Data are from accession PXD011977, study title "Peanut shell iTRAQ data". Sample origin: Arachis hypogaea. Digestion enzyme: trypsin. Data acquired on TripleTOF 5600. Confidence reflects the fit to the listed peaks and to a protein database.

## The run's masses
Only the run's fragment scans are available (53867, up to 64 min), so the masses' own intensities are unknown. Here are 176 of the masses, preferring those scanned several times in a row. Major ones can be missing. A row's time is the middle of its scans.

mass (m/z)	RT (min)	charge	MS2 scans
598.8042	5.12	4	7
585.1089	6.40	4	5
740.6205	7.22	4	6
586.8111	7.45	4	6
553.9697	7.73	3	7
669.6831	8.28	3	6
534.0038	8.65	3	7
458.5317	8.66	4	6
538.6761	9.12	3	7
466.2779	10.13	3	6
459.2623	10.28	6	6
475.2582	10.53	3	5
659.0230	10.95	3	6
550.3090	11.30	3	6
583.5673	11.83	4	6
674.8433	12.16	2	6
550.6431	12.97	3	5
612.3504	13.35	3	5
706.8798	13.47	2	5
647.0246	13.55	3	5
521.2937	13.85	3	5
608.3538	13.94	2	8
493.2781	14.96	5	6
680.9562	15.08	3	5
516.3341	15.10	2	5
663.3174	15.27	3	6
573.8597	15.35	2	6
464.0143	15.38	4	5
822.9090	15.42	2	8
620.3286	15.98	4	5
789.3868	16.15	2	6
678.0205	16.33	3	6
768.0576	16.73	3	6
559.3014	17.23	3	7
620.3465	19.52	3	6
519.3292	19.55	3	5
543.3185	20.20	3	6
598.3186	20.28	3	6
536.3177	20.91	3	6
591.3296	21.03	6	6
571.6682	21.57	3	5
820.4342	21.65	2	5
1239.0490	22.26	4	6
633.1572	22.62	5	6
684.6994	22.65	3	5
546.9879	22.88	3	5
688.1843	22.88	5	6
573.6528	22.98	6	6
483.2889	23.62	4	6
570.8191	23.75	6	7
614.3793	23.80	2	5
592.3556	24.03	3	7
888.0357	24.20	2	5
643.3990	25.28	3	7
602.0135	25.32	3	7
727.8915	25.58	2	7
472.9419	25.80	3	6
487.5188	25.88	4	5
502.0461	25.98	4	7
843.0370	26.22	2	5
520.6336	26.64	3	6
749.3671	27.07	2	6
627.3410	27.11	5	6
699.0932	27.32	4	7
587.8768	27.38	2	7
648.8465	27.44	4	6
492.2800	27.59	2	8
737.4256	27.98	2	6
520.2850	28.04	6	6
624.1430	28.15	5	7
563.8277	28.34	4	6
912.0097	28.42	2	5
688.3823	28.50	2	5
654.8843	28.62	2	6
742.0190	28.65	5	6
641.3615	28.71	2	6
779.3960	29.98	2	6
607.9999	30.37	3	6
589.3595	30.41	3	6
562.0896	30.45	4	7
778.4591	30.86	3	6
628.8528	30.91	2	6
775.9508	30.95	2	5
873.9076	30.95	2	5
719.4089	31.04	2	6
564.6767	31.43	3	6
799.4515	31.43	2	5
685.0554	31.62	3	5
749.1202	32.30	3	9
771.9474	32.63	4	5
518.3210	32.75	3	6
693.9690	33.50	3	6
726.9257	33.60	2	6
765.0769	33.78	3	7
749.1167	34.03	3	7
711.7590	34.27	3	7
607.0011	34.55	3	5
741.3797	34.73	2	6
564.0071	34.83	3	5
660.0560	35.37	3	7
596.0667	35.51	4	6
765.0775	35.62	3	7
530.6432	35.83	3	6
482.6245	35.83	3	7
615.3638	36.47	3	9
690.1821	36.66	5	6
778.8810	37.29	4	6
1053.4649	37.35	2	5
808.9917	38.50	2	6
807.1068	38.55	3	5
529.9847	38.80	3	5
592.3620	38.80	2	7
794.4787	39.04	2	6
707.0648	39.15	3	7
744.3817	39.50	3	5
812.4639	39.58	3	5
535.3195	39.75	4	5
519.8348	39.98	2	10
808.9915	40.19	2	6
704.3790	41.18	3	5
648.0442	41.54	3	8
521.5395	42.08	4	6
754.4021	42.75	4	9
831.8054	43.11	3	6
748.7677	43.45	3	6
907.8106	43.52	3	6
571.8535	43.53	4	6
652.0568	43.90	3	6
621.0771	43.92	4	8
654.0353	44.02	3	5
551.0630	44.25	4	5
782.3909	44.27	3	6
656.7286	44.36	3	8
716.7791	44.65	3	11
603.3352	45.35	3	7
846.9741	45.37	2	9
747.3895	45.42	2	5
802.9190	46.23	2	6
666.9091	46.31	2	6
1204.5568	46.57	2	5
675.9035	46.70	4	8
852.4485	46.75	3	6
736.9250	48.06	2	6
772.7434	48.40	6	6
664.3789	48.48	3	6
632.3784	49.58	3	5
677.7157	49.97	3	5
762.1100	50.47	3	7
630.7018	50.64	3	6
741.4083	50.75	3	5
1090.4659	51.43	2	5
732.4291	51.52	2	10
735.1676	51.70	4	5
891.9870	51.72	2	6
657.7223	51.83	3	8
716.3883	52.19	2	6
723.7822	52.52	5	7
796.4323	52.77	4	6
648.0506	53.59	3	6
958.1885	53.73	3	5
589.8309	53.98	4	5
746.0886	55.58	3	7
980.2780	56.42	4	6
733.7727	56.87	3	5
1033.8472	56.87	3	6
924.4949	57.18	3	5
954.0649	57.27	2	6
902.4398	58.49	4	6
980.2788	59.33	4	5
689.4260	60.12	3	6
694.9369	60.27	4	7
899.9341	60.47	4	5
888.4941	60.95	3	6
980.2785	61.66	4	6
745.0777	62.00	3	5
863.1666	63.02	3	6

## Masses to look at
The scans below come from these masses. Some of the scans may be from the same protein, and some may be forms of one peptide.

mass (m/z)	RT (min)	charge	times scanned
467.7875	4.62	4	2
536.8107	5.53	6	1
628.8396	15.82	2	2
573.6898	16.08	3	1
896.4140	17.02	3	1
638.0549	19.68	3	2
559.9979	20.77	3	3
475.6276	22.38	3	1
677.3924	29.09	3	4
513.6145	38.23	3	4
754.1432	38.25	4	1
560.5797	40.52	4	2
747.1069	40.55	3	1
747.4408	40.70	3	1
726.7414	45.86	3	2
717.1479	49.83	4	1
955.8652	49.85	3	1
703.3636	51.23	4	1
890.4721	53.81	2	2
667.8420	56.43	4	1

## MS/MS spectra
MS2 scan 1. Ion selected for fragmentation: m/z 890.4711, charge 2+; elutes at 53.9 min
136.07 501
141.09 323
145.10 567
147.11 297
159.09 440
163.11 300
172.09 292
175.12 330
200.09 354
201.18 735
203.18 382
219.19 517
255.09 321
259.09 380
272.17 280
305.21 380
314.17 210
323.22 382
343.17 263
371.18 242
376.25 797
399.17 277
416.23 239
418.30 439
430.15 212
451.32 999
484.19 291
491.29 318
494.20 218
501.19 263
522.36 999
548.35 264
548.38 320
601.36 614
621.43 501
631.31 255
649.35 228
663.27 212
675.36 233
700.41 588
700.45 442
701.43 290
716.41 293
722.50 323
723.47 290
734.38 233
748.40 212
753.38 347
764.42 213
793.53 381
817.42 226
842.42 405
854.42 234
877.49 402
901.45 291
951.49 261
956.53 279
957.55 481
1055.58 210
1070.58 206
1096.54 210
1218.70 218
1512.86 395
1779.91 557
Assigned peaks: none made
Peptide: no peptide assigned

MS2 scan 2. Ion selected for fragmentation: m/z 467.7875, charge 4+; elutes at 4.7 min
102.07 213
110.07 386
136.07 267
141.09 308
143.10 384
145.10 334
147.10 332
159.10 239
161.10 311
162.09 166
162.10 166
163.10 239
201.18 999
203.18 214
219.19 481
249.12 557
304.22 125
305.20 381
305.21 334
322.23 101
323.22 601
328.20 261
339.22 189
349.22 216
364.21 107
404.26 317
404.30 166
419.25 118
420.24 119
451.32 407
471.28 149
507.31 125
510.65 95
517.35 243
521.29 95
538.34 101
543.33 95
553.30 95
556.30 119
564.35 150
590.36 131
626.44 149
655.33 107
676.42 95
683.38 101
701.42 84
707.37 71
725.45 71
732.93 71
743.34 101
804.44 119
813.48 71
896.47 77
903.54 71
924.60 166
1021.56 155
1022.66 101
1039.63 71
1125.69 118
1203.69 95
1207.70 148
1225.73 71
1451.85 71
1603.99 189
Assigned peaks: none made
Peptide: unassigned

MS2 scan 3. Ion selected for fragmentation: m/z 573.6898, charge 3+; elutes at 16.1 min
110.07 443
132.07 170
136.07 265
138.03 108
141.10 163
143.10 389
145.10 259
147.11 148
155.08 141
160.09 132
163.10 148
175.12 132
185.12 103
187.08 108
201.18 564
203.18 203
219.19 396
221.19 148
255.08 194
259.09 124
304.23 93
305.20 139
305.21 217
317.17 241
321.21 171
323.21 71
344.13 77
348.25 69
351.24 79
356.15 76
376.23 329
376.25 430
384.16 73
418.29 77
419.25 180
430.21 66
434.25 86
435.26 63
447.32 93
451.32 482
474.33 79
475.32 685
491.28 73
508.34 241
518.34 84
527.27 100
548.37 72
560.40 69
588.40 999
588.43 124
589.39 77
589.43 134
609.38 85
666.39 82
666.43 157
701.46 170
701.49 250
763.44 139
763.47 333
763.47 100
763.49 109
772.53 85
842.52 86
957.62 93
Assigned peaks: {"305.20": "y3++", "447.32": "a2", "451.32": "y1", "475.32": "b2", "508.34": "y2", "588.40": "b3", "609.38": "y3", "701.49": "b4", "763.47": "y5"}
Peptide: (itraq8)-GILLTGPPGTGK(itraq8)
Est. probability: 0.99

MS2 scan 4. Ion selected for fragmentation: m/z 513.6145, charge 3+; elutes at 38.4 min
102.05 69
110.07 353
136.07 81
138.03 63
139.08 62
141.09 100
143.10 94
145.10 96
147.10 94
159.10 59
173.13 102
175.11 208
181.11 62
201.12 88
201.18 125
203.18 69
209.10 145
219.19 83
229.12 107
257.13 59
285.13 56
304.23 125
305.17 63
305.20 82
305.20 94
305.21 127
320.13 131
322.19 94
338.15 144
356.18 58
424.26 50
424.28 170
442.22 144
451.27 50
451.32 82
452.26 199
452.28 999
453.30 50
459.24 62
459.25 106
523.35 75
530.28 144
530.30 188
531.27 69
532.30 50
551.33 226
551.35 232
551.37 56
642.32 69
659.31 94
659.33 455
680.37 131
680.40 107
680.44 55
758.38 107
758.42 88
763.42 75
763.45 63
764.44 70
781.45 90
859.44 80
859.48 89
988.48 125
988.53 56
Assigned peaks: {"257.13": "y4-NH3++", "305.21": "intact tag", "320.13": "int(EAH-H2O)", "322.19": "y2", "338.15": "int(EAH)", "424.28": "a1", "442.22": "y3-NH3", "452.28": "b1", "459.24": "y3", "523.35": "a2", "530.28": "y4", "551.35": "b2", "659.33": "y5", "680.40": "b3", "758.38": "y6", "763.42": "b4-H2O", "781.45": "b4", "859.44": "y7", "988.48": "y8"}
Peptide: (itraq8)-FVETVEAHFR
Est. probability: 0.99

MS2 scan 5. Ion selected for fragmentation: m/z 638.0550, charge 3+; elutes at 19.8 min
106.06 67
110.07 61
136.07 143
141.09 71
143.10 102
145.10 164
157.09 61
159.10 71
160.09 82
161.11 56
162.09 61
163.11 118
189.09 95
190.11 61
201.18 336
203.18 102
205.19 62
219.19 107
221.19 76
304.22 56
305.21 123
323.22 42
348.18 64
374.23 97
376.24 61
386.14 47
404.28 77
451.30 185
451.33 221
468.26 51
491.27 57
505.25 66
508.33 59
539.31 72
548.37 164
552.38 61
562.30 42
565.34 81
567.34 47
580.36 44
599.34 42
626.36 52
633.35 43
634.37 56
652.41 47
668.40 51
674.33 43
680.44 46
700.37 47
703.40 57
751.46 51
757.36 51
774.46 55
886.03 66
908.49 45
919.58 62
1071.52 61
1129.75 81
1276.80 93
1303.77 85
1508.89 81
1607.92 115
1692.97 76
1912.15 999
Assigned peaks: {"404.28": "b1", "451.33": "y1", "548.37": "y2", "567.34": "b2", "668.40": "b3", "1129.75": "y7", "1508.89": "y10", "1912.15": "precursor"}
Peptide: (itraq8)-VYTDVNVLRPK(itraq8)
Est. probability: 0.90

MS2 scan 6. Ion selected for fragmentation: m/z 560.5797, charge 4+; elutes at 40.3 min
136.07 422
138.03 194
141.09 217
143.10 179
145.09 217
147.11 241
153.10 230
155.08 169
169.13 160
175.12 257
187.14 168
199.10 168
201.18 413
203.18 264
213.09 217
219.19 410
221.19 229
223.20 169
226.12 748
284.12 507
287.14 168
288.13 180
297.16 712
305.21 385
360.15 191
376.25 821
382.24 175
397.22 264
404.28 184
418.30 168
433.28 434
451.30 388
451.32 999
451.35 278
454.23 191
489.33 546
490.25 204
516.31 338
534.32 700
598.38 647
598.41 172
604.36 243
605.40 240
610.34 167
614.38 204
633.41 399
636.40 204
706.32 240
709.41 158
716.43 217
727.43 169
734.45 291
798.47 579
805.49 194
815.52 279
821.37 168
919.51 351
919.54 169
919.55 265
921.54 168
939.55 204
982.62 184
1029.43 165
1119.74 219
Assigned peaks: {"287.14": "int(TAN)", "297.16": "int(PQA)", "305.21": "intact tag", "376.25": "b1", "433.28": "b2", "451.32": "y1", "516.31": "b3-H2O", "534.32": "b3", "598.38": "y2", "604.36": "y8++", "709.41": "y3-H2O", "716.43": "b5-H2O", "727.43": "y3", "734.45": "b5", "798.47": "y4", "805.49": "b6", "919.51": "b7"}
Peptide: (itraq8)-AGTVTANIPQAIAEFK(itraq8)
Est. probability: 0.99

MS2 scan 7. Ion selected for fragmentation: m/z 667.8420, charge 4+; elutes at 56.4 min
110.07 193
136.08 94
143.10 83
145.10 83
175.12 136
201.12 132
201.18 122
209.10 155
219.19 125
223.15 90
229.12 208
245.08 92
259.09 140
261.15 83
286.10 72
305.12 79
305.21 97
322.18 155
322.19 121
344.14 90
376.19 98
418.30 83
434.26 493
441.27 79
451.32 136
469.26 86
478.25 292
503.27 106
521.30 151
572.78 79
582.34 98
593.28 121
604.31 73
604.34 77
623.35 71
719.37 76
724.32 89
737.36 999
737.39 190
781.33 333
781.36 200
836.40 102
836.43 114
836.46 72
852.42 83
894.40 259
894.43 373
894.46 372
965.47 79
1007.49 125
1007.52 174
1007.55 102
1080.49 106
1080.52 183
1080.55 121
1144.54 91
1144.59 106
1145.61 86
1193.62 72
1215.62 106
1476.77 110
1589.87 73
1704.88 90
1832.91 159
Assigned peaks: {"110.07": "H immonium", "175.12": "y1", "201.12": "int(VE-CO)", "229.12": "int(VE)", "245.08": "int(ED)", "344.14": "int(DVE)", "376.19": "int(DLF)", "434.26": "b1", "478.25": "y4", "503.27": "b2-H2O", "521.30": "b2", "572.78": "y10++", "593.28": "y5", "724.32": "y6", "737.36": "b4", "781.33": "y7", "836.43": "b5", "852.42": "y15++", "894.43": "y8", "965.47": "b6", "1007.49": "y9", "1080.49": "b7", "1144.54": "y10", "1832.91": "y16"}
Peptide: (itraq8)-ESTDVEDLFIAHIIGMDTMAR
Est. probability: 0.99

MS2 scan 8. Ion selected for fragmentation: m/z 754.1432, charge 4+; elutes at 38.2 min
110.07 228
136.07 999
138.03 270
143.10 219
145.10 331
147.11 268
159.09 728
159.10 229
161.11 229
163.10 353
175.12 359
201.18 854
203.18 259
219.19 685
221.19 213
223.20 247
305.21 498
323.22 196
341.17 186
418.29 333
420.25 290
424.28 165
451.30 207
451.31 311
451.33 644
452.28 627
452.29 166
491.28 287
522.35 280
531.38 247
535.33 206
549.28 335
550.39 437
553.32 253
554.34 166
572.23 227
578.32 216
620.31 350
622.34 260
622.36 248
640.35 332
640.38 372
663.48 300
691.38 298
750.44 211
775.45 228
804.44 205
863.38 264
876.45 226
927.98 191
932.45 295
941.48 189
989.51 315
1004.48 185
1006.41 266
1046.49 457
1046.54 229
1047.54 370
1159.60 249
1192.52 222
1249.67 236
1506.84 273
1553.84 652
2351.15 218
Assigned peaks: {"424.28": "a1", "451.33": "y1", "452.28": "b1", "535.33": "b2-H2O", "550.39": "y2", "622.34": "b3-H2O", "663.48": "y3", "927.98": "y12++", "932.45": "b5", "1159.60": "b8", "1553.84": "y10"}
Peptide: (itraq8)-FTSYEGGLWDYRPGC(cam)QELVK(itraq8)
Est. probability: 0.90

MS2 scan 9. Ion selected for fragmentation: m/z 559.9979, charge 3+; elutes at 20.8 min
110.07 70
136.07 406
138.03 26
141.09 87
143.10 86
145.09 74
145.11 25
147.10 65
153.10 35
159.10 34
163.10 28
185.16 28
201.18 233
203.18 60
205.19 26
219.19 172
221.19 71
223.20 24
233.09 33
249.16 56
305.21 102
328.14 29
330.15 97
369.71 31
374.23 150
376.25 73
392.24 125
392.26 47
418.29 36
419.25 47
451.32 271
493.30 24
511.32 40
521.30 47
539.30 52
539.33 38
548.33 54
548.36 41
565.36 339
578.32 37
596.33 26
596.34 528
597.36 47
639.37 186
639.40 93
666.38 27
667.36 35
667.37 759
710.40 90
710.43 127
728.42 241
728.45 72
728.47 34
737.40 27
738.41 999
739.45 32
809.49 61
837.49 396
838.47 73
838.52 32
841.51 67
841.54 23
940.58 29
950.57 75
Assigned peaks: {"305.21": "intact tag", "392.24": "b1", "451.32": "y1", "511.32": "a2", "521.30": "b2-H2O", "539.30": "b2", "548.33": "y2-NH3", "565.36": "y2", "578.32": "b3-H2O", "596.34": "b3", "667.37": "b4", "728.42": "y3", "738.41": "b5", "837.49": "b6", "841.51": "y4", "940.58": "y5", "950.57": "b7"}
Peptide: (itraq8)-SFGAAVIYNK(itraq8)
Est. probability: 0.99

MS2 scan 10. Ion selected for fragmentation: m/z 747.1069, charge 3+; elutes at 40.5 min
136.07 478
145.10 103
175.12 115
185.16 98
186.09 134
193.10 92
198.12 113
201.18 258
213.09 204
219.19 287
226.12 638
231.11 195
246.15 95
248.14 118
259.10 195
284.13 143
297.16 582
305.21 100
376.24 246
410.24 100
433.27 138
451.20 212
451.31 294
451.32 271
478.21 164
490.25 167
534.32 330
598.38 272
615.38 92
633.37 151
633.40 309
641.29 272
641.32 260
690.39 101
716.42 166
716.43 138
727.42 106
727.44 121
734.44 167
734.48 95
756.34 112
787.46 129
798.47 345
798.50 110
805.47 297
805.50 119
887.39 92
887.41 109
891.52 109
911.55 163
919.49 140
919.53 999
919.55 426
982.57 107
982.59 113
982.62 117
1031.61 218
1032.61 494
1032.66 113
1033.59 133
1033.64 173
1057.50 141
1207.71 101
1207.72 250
The same neutral mass as scan 6, in a different charge state and at about the same time. Recurring here: scan 6's b3, b5, b6, b7, y1, y2, y3 and y4.
Assigned peaks: {"297.16": "int(PQA)", "376.24": "b1", "433.27": "b2", "451.32": "y1", "534.32": "b3", "598.38": "y2", "615.38": "b4-H2O", "633.40": "b4", "716.43": "b5-H2O", "727.44": "y3", "734.44": "b5", "787.46": "b6-H2O", "798.47": "y4", "805.47": "b6", "891.52": "a7", "911.55": "y5", "919.53": "b7", "982.59": "y6", "1032.61": "b8", "1207.71": "y8"}
Peptide: (itraq8)-AGTVTANIPQAIAEFK(itraq8)
Est. probability: 0.99

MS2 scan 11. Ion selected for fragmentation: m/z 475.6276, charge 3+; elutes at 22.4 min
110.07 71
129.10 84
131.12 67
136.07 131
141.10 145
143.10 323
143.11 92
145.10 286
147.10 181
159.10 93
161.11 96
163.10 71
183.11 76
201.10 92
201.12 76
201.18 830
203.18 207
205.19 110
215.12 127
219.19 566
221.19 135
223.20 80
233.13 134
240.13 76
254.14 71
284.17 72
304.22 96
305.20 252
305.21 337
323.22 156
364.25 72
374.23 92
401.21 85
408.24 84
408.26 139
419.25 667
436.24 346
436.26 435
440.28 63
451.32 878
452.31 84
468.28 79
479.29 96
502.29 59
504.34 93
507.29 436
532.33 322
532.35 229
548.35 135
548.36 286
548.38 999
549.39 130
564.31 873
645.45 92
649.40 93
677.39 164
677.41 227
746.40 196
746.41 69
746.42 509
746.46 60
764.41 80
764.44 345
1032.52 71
Assigned peaks: {"305.21": "intact tag", "408.26": "a1", "436.26": "b1", "451.32": "y1", "479.29": "a2", "507.29": "b2", "548.38": "y2", "564.31": "b3", "649.40": "a4", "677.39": "b4", "746.42": "b5-H2O", "764.44": "b5"}
Peptide: (itraq8)-MAGLSIPK(itraq8)
Est. probability: 0.99

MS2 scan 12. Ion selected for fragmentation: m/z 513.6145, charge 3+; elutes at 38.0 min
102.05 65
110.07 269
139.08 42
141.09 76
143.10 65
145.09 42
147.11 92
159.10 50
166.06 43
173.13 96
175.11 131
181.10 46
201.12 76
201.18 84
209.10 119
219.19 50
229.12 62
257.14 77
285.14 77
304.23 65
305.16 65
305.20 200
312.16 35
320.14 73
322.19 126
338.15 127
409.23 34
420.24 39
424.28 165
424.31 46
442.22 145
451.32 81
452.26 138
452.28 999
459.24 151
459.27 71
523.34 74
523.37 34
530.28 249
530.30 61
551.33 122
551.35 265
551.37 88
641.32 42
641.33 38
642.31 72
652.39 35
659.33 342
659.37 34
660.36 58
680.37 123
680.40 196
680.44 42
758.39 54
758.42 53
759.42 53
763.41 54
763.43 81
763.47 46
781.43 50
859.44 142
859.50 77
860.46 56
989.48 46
Same precursor as scan 4 and at about the same time. The peaks in common include scan 4's b3, b4, y2, y3, y4, y5, y6 and y7.
Assigned peaks: {"102.05": "E immonium", "209.10": "int(AH)", "229.12": "int(VE)", "257.14": "y4-NH3++", "285.14": "int(HF)", "305.16": "y2-NH3", "322.19": "y2", "338.15": "int(EAH)", "424.28": "a1", "442.22": "y3-NH3", "452.28": "b1", "459.24": "y3", "530.28": "y4", "551.35": "b2", "641.32": "y5-H2O", "642.31": "y5-NH3", "652.39": "a3", "659.33": "y5", "680.40": "b3", "758.39": "y6", "763.43": "b4-H2O", "781.43": "b4", "859.44": "y7"}
Peptide: (itraq8)-FVETVEAHFR
Est. probability: 0.99

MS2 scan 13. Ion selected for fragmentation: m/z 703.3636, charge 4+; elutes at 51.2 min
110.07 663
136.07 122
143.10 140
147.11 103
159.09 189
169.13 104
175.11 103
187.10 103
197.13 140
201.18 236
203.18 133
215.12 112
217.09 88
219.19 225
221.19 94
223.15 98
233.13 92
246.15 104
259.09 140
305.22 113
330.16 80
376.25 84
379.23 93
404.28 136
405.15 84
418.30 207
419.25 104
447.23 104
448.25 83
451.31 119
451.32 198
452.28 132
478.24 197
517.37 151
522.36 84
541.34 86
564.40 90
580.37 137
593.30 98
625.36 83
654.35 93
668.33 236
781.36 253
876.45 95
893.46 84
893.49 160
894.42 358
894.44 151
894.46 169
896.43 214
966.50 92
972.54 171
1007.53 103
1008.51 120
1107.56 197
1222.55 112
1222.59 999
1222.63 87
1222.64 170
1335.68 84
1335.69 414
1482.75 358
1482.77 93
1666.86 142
Assigned peaks: {"110.07": "H immonium", "305.22": "intact tag", "478.24": "y4", "893.46": "b5", "894.42": "y8", "1107.56": "b7", "1222.59": "b8", "1335.68": "b9", "1482.75": "b10", "1666.86": "b12"}
Peptide: (itraq8)-RESTDVDDLFIAHIIGMDTMAR
Est. probability: 0.90

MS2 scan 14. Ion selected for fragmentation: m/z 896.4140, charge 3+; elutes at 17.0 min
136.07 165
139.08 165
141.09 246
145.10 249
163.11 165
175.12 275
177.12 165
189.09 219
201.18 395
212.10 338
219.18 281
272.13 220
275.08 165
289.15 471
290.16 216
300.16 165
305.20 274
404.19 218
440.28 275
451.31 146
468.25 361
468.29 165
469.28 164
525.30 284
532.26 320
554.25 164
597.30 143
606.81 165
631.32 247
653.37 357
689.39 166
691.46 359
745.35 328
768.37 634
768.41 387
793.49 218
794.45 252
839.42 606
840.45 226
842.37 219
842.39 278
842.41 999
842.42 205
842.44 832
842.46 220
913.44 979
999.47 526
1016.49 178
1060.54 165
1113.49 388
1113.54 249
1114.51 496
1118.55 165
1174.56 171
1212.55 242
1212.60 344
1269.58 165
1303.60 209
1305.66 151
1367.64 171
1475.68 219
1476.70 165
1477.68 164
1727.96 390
Assigned peaks: {"404.19": "y3", "440.28": "a1", "525.30": "b2", "631.32": "y5", "653.37": "b3", "745.35": "y6", "768.37": "b4", "839.42": "b5", "842.41": "y7", "913.44": "y8", "999.47": "b6", "1113.49": "b7", "1174.56": "y11", "1212.55": "b8", "1269.58": "b9", "1303.60": "y12", "1475.68": "y14"}
Peptide: (itraq8)-YGQDAC(cam)NVGDEGGFAPNVQDNR
Est. probability: 0.99

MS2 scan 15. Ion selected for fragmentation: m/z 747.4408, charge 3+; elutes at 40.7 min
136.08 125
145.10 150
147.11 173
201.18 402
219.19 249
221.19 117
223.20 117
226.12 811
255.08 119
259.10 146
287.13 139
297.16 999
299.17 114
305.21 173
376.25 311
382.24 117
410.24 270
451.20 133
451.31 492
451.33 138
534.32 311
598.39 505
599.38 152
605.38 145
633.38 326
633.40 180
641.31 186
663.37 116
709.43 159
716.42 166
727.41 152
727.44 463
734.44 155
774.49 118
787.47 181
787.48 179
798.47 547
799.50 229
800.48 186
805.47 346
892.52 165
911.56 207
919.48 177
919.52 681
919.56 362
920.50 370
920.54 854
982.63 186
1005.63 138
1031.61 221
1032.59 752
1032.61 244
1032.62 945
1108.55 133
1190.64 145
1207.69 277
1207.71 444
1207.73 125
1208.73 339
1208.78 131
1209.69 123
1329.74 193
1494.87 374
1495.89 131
Assigned peaks: {"297.16": "int(PQA)", "299.17": "int(ANI)", "305.21": "intact tag", "376.25": "b1", "410.24": "int(IPQA)", "451.31": "y1", "534.32": "b3", "598.39": "y2", "633.38": "b4", "709.43": "y3-H2O", "716.42": "b5-H2O", "727.44": "y3", "734.44": "b5", "787.47": "b6-H2O", "798.47": "y4", "805.47": "b6", "911.56": "y5", "919.52": "b7", "1032.61": "b8", "1207.69": "y8", "1494.87": "b13-H2O"}
Peptide: (itraq8)-AGTVTANIPQAIAEFK(itraq8) at M+1
Est. probability: 0.90

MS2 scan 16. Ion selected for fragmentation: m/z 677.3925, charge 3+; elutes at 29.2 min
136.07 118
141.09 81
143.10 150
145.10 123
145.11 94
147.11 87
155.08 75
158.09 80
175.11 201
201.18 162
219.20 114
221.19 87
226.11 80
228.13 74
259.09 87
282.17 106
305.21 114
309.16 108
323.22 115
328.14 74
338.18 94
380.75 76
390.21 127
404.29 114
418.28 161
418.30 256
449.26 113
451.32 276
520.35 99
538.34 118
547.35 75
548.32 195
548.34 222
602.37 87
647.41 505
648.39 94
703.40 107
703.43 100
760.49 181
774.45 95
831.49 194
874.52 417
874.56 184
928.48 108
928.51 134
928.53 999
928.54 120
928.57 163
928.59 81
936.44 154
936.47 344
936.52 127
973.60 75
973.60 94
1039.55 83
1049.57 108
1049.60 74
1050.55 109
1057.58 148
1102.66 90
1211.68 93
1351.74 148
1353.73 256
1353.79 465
Assigned peaks: {"158.09": "y1-NH3", "305.21": "intact tag", "390.21": "y4", "449.26": "b2", "520.35": "a3", "548.34": "b3", "602.37": "y6", "647.41": "b4", "760.49": "b5", "774.45": "y8", "874.52": "b6", "928.51": "y10", "973.60": "b7", "1039.55": "y11-H2O", "1057.58": "y11"}
Peptide: (itraq8)-SGVVLNVEPGATVLGGTR
Est. probability: 0.99

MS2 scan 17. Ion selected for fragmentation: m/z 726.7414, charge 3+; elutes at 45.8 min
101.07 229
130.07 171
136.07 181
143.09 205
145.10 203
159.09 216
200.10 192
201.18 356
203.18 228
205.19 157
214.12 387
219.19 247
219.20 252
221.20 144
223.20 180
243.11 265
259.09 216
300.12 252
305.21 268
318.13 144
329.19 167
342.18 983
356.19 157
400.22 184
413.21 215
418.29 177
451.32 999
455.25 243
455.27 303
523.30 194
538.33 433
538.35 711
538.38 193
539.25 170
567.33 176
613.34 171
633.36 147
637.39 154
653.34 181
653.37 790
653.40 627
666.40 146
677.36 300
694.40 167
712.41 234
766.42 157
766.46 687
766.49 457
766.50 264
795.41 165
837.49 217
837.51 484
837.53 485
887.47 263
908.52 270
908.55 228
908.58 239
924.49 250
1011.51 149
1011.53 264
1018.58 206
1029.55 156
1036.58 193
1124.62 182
Assigned peaks: {"214.12": "b2", "300.12": "int(TES-H2O)", "318.13": "int(TES)", "329.19": "int(SIQ)", "342.18": "b3", "400.22": "int(QIGT)", "451.32": "y1", "455.27": "b4", "538.35": "y2", "613.34": "b6", "653.37": "y3", "694.40": "b7-H2O", "712.41": "b7", "766.46": "y4", "837.51": "y5", "908.55": "y6", "924.49": "b9-H2O", "1011.51": "b10-H2O", "1018.58": "y7-H2O", "1036.58": "y7", "1124.62": "b11-H2O"}
Peptide: VNQIGTVTESIQAALDSK(itraq8)
Est. probability: 0.99

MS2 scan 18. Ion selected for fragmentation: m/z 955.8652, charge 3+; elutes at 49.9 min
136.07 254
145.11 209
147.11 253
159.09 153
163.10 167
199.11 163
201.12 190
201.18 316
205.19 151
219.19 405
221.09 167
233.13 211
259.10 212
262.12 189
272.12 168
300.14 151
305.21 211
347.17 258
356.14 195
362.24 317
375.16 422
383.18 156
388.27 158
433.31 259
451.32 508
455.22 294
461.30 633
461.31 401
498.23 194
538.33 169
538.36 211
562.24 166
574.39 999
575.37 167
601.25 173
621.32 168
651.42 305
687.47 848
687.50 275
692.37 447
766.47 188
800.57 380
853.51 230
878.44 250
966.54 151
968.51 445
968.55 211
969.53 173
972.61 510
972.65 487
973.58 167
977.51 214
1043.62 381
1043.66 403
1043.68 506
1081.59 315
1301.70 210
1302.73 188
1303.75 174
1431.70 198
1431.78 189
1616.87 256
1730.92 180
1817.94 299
Assigned peaks: {"362.24": "b1", "433.31": "a2", "451.32": "y1", "461.30": "b2", "538.36": "y2", "574.39": "b3", "651.42": "y3", "687.47": "b4", "766.47": "y4", "800.57": "b5", "853.51": "y5", "968.51": "y6", "972.61": "b7", "1043.66": "b8", "1081.59": "y7", "1301.70": "y9", "1303.75": "b10"}
Peptide: (itraq8)-GVIILGDAPYNFGYLN(deam)SDISK(itraq8)
Est. probability: 0.85
Other possibilities: (itraq8)-GVIILGDAPYNFGYLNSDISK(itraq8) at M+1, probability 0.10

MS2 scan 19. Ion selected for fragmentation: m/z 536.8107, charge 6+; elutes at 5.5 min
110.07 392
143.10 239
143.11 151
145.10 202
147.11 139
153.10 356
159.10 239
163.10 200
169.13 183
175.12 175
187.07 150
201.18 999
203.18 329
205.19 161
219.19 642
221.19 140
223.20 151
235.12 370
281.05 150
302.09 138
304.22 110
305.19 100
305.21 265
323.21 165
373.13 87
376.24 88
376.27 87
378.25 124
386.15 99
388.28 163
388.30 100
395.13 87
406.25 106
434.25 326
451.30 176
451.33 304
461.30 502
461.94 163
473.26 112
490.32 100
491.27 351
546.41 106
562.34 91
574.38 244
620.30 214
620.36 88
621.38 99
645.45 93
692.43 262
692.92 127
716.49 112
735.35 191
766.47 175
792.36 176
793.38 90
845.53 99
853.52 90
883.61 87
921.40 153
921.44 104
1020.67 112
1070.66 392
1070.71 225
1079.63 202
Assigned peaks: {"305.21": "intact tag", "406.25": "a1", "434.25": "b1", "473.26": "b2-H2O", "491.27": "b2", "792.36": "b5", "883.61": "y2", "921.40": "b6", "1020.67": "y3"}
Peptide: (itraq8)-EGEDGEAVIK(itraq8)PVPHEHK(itraq8)K(itraq8)
Est. probability: 0.90

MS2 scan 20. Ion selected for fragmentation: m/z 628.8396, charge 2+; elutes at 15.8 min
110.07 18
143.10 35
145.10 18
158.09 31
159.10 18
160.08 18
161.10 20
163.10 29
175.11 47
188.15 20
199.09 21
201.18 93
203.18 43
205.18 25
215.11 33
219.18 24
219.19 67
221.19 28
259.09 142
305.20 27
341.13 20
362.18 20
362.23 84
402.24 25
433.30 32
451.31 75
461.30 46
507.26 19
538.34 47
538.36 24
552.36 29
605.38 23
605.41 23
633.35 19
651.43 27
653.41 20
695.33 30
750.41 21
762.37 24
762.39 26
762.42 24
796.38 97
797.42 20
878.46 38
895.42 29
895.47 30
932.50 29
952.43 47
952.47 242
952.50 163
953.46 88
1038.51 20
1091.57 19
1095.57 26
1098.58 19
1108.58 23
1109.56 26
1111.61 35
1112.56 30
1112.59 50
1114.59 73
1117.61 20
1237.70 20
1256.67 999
Assigned peaks: {"215.11": "y2-NH3", "362.18": "y3-NH3", "362.23": "b1", "433.30": "a2", "461.30": "b2", "695.33": "y7", "750.41": "b5", "796.38": "y8", "878.46": "b7", "1256.67": "precursor"}
Peptide: (itraq8)-GVTGMAGFGR
Est. probability: 0.90

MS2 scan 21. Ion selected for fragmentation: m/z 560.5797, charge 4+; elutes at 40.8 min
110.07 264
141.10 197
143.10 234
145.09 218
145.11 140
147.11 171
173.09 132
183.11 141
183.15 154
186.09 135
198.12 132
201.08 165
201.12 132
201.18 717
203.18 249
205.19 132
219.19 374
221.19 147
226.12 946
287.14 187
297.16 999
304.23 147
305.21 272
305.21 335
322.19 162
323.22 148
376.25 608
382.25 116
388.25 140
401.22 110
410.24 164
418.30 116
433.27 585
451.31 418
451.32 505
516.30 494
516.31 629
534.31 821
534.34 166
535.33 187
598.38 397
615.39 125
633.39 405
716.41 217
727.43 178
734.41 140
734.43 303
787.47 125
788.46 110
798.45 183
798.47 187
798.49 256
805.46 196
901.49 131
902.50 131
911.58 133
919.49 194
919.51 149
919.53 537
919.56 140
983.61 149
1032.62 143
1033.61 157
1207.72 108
The same precursor as scan 6 and at about the same time. Shared peaks include scan 6's b2, b3, b5, b7, y1, y2, y3 and y4.
Assigned peaks: {"305.21": "intact tag", "376.25": "b1", "410.24": "int(IPQA)", "433.27": "b2", "451.32": "y1", "516.31": "b3-H2O", "534.31": "b3", "598.38": "y2", "633.39": "b4", "716.41": "b5-H2O", "727.43": "y3", "734.43": "b5", "787.47": "b6-H2O", "798.47": "y4", "805.46": "b6", "901.49": "b7-H2O", "902.50": "b7-NH3", "919.51": "b7", "1207.72": "y8"}
Peptide: (itraq8)-AGTVTANIPQAIAEFK(itraq8)
Est. probability: 0.99

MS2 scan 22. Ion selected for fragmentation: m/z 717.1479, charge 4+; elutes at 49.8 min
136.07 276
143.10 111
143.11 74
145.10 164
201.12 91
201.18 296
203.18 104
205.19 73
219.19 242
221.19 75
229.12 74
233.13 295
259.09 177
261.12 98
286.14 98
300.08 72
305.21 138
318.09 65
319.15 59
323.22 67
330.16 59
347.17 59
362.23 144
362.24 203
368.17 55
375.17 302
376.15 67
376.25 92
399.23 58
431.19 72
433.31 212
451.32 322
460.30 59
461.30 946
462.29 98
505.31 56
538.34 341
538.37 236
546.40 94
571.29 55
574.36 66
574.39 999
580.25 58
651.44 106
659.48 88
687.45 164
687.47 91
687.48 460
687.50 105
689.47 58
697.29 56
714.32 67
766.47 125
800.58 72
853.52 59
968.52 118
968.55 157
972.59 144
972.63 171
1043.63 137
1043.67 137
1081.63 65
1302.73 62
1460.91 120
The same neutral mass as scan 18, at another charge and at about the same time. Shared peaks include scan 18's b2, b3, b4, b7, y1, y4 and y6.
Assigned peaks: {"136.07": "Y immonium", "286.14": "int(LGD)", "318.09": "int(N(deam)SD)", "433.31": "a2", "451.32": "y1", "461.30": "b2", "538.34": "y2", "546.40": "a3", "574.39": "b3", "651.44": "y3", "687.47": "b4", "766.47": "y4", "968.52": "y6", "972.59": "b7", "1043.63": "b8"}
Peptide: (itraq8)-GVIILGDAPYNFGYLN(deam)SDISK(itraq8)
Est. probability: 0.80
Other possibilities: (itraq8)-GVIILGDAPYNFGYLNSDISK(itraq8) at M+1, probability 0.10; (itraq8)-GVIILGDAPYN(deam)FGYLNSDISK(itraq8), probability 0.05

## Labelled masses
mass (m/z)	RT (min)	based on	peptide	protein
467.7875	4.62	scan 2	no label	-
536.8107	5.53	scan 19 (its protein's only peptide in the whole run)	(itraq8)-EGEDGEAVIK(itraq8)PVPHEHK(itraq8)K(itraq8)	Uncharacterized protein (A0A445BYD2) (rests on one peptide)
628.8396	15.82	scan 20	(itraq8)-GVTGMAGFGR	Peptidase A1 domain-containing protein (A0A445BI98)
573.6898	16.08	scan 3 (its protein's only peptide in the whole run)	(itraq8)-GILLTGPPGTGK(itraq8)	AAA+ ATPase domain-containing protein (A0A445CAR1) (rests on one peptide)
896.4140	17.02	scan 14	(itraq8)-YGQDAC(cam)NVGDEGGFAPNVQDNR	phosphopyruvate hydratase (A0A444X7E6)
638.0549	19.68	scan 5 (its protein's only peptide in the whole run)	(itraq8)-VYTDVNVLRPK(itraq8)	Casein kinase II subunit alpha (A0A445ETE7) (rests on one peptide)
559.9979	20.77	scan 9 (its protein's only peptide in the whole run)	(itraq8)-SFGAAVIYNK(itraq8)	Aquaporin (A0A445E4L0) (rests on one peptide)
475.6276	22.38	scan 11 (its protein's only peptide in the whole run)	(itraq8)-MAGLSIPK(itraq8)	Lysine--tRNA ligase (A0A445ENV4) (rests on one peptide)
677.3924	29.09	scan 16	(itraq8)-SGVVLNVEPGATVLGGTR	Pectate lyase superfamily protein domain-containing protein (A0A444YHA7)
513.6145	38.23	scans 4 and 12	(itraq8)-FVETVEAHFR	Large ribosomal subunit protein uL1c (A0A445A701)
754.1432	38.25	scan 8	(itraq8)-FTSYEGGLWDYRPGC(cam)QELVK(itraq8)	Pectate lyase superfamily protein domain-containing protein (A0A444YHA7)
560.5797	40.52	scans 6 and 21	(itraq8)-AGTVTANIPQAIAEFK(itraq8)	Large ribosomal subunit protein uL1c (A0A445A701)
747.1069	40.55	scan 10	(itraq8)-AGTVTANIPQAIAEFK(itraq8)	Large ribosomal subunit protein uL1c (A0A445A701)
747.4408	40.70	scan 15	(itraq8)-AGTVTANIPQAIAEFK(itraq8) at M+1	Large ribosomal subunit protein uL1c (A0A445A701)
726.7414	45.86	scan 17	VNQIGTVTESIQAALDSK(itraq8)	phosphopyruvate hydratase (A0A444X7E6)
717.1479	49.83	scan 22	(itraq8)-GVIILGDAPYNFGYLN(deam)SDISK(itraq8) (modification uncertain)	Peptidase A1 domain-containing protein (A0A445BI98)
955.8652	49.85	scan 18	(itraq8)-GVIILGDAPYNFGYLN(deam)SDISK(itraq8)	Peptidase A1 domain-containing protein (A0A445BI98)
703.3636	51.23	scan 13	(itraq8)-RESTDVDDLFIAHIIGMDTMAR	a variant or close relative of Xylose isomerase (A0A445A0D9)
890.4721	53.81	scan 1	no label	-
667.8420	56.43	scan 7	(itraq8)-ESTDVEDLFIAHIIGMDTMAR	Xylose isomerase (A0A445A0D9)

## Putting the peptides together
- Scans 4, 6, 10, 12, 15 and 21: 2 peptides of Large ribosomal subunit protein uL1c (Ahy_B03g067465, A0A445A701). These scans cover residues 158-167 and 262-277 of its 925 residues.
- Scans 7 and 13: 2 peptides of Xylose isomerase (Ahy_B03g064806, A0A445A0D9) or of its close relatives.
- Scans 8 and 16: 2 peptides of Pectate lyase superfamily protein domain-containing protein (Ahy_B06g080196, A0A444YHA7). These scans cover residues 87-104 and 389-408 of its 472 residues.
- Scans 14 and 17: 2 peptides of phosphopyruvate hydratase (Ahy_B10g105156, A0A444X7E6). These scans cover residues 258-279 and 404-421 of its 490 residues.
- Scans 18, 20 and 22: 2 peptides of Peptidase A1 domain-containing protein (Ahy_A09g043452, A0A445BI98). These scans cover residues 168-177 and 209-229 of its 445 residues.